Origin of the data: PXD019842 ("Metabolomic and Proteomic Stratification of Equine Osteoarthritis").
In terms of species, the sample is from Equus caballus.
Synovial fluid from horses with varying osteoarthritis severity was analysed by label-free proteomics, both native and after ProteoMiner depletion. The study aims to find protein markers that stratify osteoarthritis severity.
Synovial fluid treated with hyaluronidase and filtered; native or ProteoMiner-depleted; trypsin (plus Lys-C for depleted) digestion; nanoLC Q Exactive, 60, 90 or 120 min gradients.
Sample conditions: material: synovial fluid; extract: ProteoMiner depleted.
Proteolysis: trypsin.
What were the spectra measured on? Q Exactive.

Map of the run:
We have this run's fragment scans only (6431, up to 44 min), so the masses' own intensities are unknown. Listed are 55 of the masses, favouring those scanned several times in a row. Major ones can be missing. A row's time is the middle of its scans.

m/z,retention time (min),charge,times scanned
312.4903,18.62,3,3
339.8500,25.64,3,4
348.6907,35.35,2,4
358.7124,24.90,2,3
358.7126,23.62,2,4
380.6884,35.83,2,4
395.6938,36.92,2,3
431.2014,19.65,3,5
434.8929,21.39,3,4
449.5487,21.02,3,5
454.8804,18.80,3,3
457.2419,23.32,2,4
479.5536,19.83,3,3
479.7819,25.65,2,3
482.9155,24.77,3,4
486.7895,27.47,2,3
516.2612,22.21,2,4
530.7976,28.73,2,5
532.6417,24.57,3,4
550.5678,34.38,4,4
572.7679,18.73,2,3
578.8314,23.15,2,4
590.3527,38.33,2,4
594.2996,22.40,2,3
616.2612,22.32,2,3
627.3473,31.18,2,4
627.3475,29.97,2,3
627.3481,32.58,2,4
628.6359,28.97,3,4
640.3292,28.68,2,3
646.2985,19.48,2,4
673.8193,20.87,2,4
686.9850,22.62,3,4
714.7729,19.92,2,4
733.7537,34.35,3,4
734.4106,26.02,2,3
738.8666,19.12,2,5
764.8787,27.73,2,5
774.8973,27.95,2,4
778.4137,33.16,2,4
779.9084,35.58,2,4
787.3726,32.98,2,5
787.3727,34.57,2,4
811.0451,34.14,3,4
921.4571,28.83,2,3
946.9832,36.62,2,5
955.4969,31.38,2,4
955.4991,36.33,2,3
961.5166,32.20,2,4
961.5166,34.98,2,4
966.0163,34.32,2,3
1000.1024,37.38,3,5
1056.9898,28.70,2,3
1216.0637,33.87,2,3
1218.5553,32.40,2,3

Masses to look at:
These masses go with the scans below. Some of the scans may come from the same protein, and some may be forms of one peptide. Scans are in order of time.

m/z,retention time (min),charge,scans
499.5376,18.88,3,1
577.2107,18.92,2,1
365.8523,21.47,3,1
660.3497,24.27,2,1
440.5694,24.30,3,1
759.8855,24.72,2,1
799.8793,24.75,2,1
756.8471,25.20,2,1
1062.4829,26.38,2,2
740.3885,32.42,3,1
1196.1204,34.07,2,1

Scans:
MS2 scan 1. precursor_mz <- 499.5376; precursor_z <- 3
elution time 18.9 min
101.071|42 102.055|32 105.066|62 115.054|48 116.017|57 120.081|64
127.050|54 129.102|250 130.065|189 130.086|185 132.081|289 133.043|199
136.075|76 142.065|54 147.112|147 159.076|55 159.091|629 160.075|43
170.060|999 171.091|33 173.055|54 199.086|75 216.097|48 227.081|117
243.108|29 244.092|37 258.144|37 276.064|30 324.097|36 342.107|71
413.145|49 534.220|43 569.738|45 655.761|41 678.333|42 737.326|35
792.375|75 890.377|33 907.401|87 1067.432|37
Assigned peaks: y1 147.112; y5 678.333; y6 792.375; y7 907.401; y8 1067.432; y8²⁺ 534.220; y9²⁺ 569.738; y11²⁺ 655.761; y1-H2O 129.102; y1-NH3 130.086; y2-NH3 258.144; y7-NH3 890.377; int GDA 244.092; immonium Q 101.071; immonium C(cam) 133.043; immonium W 159.091
Best match: WGDAC(+57.02)DNC(+57.02)RSQK - 0.99
Protein: Cartilage oligomeric matrix protein (COMP, F6U3D3)

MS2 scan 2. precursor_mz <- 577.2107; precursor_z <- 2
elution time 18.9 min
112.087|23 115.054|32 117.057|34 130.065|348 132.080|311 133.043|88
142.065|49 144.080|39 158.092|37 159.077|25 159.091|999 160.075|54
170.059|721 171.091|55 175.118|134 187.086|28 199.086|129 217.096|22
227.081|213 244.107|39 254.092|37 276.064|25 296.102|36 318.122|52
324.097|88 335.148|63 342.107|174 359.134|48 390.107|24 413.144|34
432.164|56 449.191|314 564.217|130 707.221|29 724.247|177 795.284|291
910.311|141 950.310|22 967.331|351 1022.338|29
Against scan 1, the neutral mass is about 343.18 Da lighter. Shifted by that mass: that scan's y5 to 335.148 (y2 here), y6 to 449.191 (y3 here), y7 to 564.217 (y4 here), y8 to 724.247 (y5 here).
Assigned peaks: y1 175.118; y2 335.148; y3 449.191; y4 564.217; y5 724.247; y6 795.284; y7 910.311; y8 967.331; b2 244.107; b3 359.134; y1-NH3 158.092; y2-NH3 318.122; y3-NH3 432.164; y5-NH3 707.221; y8-NH3 950.310; int C(+57.02)D 276.064; int C(+57.02)DN 390.107; immonium R-NH3 112.087; immonium C(cam) 133.043; immonium W 159.091
Best match: WGDAC(+57.02)DNC(+57.02)R - 0.99
Protein: Cartilage oligomeric matrix protein (COMP, F6U3D3)

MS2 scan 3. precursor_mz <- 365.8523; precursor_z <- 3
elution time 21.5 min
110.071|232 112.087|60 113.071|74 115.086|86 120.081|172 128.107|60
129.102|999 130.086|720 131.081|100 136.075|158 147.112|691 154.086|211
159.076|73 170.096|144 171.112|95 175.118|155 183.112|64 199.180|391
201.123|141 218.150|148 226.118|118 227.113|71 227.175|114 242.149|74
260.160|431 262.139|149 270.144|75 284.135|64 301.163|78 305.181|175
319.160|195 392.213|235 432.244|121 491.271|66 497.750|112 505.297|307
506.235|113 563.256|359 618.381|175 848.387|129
Assigned peaks: y1 147.112; y2 262.139; y3 319.160; y4 432.244; y9²⁺ 497.750; b2 159.076; y1-H2O 129.102; y1-NH3 130.086; a2 131.081; int GSR 301.163; int SRFD 506.235; immonium R-NH3 112.087; immonium F 120.081
Best match: TGSRFDLGDK - 0.99
Protein: C3/C5 convertase (C2, A0A3Q2HC43)
Likely co-fragmented peptide: ILLSSAK [z=2] - y2 218.150; b2 227.175; y3 305.181; y4 392.213; y5 505.297; y6 618.381

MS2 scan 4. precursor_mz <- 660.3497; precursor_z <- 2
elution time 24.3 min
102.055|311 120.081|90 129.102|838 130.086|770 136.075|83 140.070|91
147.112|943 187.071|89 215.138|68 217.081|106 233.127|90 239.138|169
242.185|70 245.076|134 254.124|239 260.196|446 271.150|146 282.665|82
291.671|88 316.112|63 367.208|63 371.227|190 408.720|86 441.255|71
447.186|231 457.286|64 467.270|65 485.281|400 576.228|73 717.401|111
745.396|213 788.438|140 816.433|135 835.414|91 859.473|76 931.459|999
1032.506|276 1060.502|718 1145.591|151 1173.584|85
Assigned peaks: y1 147.112; y2 260.196; y7 835.414; b2 271.150; b4 485.281; b5²⁺ 291.671; b6 745.396; b7 816.433; b7²⁺ 408.720; b8 931.459; b9 1060.502; b10 1173.584; y1-H2O 129.102; y1-NH3 130.086; y2-H2O 242.185; y3-H2O 371.227; b2-NH3 254.124; b3-NH3 367.208; b4-H2O 467.270; b5-H2O²⁺ 282.665; a4 457.286; a6 717.401; a7 788.438; a9 1032.506; a10 1145.591; int AD 187.071; int LT 215.138; int DE-CO 217.081; int DE 245.076; int ADE 316.112; int PYAD 447.186; int PYADE 576.228; immonium E 102.055; immonium Y 136.075
Best match: NRLTPYADELK - 0.99
Protein: Apolipoprotein A-IV (APOA4, A0A5F5PEE6)

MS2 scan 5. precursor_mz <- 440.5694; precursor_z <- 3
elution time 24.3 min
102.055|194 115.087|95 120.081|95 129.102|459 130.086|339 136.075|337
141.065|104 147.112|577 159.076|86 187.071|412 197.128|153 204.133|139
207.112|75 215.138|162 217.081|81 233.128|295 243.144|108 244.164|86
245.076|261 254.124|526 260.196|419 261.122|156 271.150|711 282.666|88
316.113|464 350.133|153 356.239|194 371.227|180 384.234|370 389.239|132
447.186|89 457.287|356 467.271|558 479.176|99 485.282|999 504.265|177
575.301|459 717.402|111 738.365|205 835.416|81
The same neutral mass as scan 4, in a different charge state and at about the same time. Recurring here: scan 4's b2, b4, y1, y2 and y7.
Assigned peaks: y1 147.112; y2 260.196; y3 389.239; y4 504.265; y5 575.301; y6 738.365; y7 835.416; b2 271.150; b3 384.234; b4 485.282; b4²⁺ 243.144; y1-H2O 129.102; y1-NH3 130.086; y3-H2O 371.227; b2-NH3 254.124; b4-H2O 467.271; b5-H2O²⁺ 282.666; a3 356.239; a4 457.287; int AD-CO 159.076; int AD 187.071; int LT-H2O 197.128; int LT 215.138; int DE-CO 217.081; int PY-CO 233.128; int DE 245.076; int PY 261.122; int ADE 316.113; int YAD 350.133; int PYAD 447.186; int YADE 479.176; immonium E 102.055; immonium Y 136.075
Best match: NRLTPYADELK - 0.99
Protein: Apolipoprotein A-IV (APOA4, A0A5F5PEE6)

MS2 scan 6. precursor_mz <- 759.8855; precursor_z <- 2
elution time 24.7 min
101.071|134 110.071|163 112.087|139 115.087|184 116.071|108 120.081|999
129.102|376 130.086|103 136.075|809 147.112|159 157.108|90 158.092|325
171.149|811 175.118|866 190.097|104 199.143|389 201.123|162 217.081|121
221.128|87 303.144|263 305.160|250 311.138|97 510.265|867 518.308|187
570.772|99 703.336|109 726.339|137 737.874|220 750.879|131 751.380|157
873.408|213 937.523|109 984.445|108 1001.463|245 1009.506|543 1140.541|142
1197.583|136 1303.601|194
Assigned peaks: y1 175.118; y4 510.265; y6 726.339; y7 873.408; y8 1001.463; b2 199.143; b4 518.308; b8 1009.506; b10 1197.583; y1-H2O 157.108; y1-NH3 158.092; y2-NH3 305.160; y8-NH3 984.445; y9-NH3 1140.541; y9-NH3²⁺ 570.772; y10-NH3 1303.601; a2 171.149; precursor-H2O²⁺ 750.879; precursor-NH3²⁺ 751.380; int TD 217.081; immonium Q 101.071; immonium R-NH3 112.087; immonium F 120.081; immonium Y 136.075
Best match: VVYRQFTDSTFR - 0.99
Protein: Ceruloplasmin (CP, F6PQ46)

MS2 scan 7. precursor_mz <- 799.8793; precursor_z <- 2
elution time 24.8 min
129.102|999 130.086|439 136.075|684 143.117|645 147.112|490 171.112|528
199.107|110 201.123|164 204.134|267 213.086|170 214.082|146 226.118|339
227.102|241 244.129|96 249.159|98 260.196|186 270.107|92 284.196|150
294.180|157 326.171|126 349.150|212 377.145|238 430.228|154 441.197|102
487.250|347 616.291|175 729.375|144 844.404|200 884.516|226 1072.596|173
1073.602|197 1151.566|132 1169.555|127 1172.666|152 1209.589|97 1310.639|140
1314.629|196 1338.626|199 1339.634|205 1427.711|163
Assigned peaks: y1 147.112; y2 204.134; y4 430.228; y5 487.250; y6 616.291; y7 729.375; y8 844.404; y1-H2O 129.102; y1-NH3 130.086; int GPD 270.107; int PDI 326.171; int PDID 441.197
Best match: GDISGPDIDIEGPEGK - 0.90
Protein: AHNAK nucleoprotein (AHNAK, A0A3Q2HJF2)

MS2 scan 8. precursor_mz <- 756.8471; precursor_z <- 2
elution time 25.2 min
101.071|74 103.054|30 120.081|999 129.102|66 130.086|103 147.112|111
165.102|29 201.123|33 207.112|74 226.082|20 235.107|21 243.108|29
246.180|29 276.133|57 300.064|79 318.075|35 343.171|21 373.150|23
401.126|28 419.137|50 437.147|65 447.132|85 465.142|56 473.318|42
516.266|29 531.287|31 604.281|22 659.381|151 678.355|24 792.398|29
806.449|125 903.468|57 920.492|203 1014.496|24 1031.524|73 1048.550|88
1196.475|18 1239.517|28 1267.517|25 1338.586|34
Assigned peaks: y1 147.112; y2 246.180; y4 473.318; y6 659.381; y7 806.449; y8 920.492; y9 1048.550; b3 318.075; b4 465.142; b10 1196.475; b11 1267.517; y1-H2O 129.102; y1-NH3 130.086; y8-NH3 903.468; y9-NH3 1031.524; y9-NH3²⁺ 516.266; b3-H2O 300.064; b4-H2O 447.132; a4 437.147; a11 1239.517; int SF-CO 207.112; int SF 235.107; int QN 243.108; int FQ 276.133; int GER 343.171; immonium Q 101.071; immonium F 120.081
Best match: C(+39.99)SSFQNFGERAVK - 0.70
Protein: Albumin (ALB, P35747), if the peptide is right

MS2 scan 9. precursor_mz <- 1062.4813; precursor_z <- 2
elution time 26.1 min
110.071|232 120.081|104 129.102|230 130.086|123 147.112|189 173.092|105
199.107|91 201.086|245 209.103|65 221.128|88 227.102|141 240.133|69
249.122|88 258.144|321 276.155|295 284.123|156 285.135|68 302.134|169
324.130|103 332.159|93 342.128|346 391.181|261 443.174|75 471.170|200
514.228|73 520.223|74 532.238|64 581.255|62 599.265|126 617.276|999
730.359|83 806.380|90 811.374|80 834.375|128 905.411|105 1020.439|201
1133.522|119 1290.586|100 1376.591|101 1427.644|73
Assigned peaks: y1 147.112; y2 276.155; y3 391.181; y4 520.223; y5 617.276; y6 730.359; y11 1290.586; y12 1427.644; b2 201.086; b3 302.134; b7 834.375; b8 905.411; b9 1020.439; b10 1133.522; y1-H2O 129.102; y1-NH3 130.086; y2-H2O 258.144; y5-H2O 599.265; b3-H2O 284.123; b5-H2O 532.238; b12-H2O 1376.591; a2 173.092; a7 806.380; int PE-CO 199.107; int HA 209.103; int TF-CO 221.128; int PE 227.102; int TF 249.122; int FH 285.135; int HAD 324.130; int PED 342.128; int PEDE 471.170; immonium H 110.071; immonium F 120.081
Best match: AETFTFHADIC(+57.02)TLPEDEK - 0.99
Protein: Albumin (ALB, P35747)

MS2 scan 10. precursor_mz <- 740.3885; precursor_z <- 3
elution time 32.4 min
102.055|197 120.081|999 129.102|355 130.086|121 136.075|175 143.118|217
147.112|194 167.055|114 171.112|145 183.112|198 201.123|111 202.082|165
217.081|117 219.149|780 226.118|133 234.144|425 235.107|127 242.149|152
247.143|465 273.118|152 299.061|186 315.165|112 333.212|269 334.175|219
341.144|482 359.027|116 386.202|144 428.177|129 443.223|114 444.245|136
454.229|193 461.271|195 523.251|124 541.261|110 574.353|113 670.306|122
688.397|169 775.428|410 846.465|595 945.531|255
Assigned peaks: y1 147.112; y2 234.144; y3 333.212; y4 461.271; y5 574.353; y6 688.397; y7 775.428; y8 846.465; y9 945.531; b2 247.143; b3 334.175; y1-H2O 129.102; y1-NH3 130.086; y4-NH3 444.245; a2 219.149; int AV-CO 143.118; int AV 171.112; int LS-H2O 183.112; int LS 201.123; int SN 202.082; int SE 217.081; int PGA 226.118; int FS 235.107; int LQ 242.149; int ASN 273.118; int SNL 315.165; int PGAD 341.144; int ASNL 386.202; int SNLQ 443.223; int PGADL 454.229; int PGADLS 541.261; immonium E 102.055; immonium F 120.081
Best match: VFSPGADLSELSAVASNLQVSK - 0.99
Protein: Serpin family A member 10 (SERPINA10, A0A5F5Q4D2)

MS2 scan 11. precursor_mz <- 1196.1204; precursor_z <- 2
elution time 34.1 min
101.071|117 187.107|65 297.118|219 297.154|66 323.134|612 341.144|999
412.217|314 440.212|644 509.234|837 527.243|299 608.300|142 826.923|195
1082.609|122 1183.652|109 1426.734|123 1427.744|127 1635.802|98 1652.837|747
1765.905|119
Assigned peaks: y8 1082.609; y9 1183.652; y12 1426.734; y14 1652.837; y14²⁺ 826.923; y15 1765.905; b3 341.144; b4 440.212; b5 527.243; y14-NH3 1635.802; b3-H2O 323.134; b5-H2O 509.234; b6-H2O 608.300; a4 412.217; int VS 187.107; immonium Q 101.071; y12 isotope 1427.744
Best match: (-17.03)-QTQVSVLPEGGETPLFRQFFK - 0.90
Protein: Gelsolin (GSN, Q28372)

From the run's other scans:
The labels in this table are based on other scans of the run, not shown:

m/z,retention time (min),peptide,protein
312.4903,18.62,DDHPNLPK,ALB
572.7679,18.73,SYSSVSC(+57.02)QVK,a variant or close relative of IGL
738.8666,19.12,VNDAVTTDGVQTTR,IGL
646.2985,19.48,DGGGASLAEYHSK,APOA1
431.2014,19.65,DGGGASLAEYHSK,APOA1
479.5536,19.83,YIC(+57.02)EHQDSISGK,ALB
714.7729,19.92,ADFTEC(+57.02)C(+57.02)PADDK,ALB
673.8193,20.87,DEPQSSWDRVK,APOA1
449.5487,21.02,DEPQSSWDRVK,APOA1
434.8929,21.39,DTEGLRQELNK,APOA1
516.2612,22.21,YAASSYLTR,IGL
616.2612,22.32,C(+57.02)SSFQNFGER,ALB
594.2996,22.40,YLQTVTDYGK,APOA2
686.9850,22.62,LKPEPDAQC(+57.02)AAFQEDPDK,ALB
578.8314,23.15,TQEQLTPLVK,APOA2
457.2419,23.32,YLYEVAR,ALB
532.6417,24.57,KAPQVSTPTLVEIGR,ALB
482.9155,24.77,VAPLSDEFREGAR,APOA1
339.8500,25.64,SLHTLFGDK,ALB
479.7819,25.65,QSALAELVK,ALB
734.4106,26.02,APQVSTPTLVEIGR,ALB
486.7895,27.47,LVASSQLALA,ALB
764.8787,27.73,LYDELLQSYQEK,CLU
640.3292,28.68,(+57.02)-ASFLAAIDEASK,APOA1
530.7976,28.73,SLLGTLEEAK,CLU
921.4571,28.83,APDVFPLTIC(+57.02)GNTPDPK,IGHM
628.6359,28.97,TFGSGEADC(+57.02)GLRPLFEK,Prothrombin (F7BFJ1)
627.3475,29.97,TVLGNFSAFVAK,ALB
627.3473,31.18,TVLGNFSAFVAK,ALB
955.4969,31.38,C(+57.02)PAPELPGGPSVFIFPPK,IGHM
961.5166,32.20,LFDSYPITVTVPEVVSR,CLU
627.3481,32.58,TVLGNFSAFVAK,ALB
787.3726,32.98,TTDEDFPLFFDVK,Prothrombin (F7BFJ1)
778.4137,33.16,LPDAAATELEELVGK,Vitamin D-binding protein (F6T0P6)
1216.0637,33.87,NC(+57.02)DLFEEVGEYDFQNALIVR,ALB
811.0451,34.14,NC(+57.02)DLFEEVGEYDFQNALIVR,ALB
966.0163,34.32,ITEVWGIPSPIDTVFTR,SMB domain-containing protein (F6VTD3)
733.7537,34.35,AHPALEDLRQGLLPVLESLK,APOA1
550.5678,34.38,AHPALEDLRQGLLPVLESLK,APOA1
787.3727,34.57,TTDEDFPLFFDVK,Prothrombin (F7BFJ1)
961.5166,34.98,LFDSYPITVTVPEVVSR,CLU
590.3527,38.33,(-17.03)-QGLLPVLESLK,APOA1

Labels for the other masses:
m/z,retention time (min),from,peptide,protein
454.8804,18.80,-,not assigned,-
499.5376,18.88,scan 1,WGDAC(+57.02)DNC(+57.02)RSQK,COMP
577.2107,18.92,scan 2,WGDAC(+57.02)DNC(+57.02)R,COMP
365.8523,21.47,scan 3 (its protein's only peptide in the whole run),TGSRFDLGDK,C3/C5 convertase (A0A3Q2HC43) (rests on one peptide)
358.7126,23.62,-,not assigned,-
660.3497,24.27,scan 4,NRLTPYADELK,APOA4
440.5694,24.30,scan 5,NRLTPYADELK,APOA4
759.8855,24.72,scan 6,VVYRQFTDSTFR,Ceruloplasmin (F6PQ46)
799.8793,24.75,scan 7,GDISGPDIDIEGPEGK,AHNAK
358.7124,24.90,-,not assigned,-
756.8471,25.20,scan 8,C(+39.99)SSFQNFGERAVK (uncertain),"ALB, if the peptide is right"
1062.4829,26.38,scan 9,AETFTFHADIC(+57.02)TLPEDEK,ALB
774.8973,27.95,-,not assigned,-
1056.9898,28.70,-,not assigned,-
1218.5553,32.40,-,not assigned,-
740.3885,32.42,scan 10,VFSPGADLSELSAVASNLQVSK,SERPINA10
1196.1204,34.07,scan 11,(-17.03)-QTQVSVLPEGGETPLFRQFFK,GSN
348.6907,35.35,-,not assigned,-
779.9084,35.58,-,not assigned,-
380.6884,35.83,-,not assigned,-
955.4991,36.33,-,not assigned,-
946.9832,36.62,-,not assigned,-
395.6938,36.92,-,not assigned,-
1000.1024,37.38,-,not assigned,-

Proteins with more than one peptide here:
- Scans 1 and 2: 2 peptides of Cartilage oligomeric matrix protein (COMP, F6U3D3). These scans cover residues 348-359 of its 761 residues.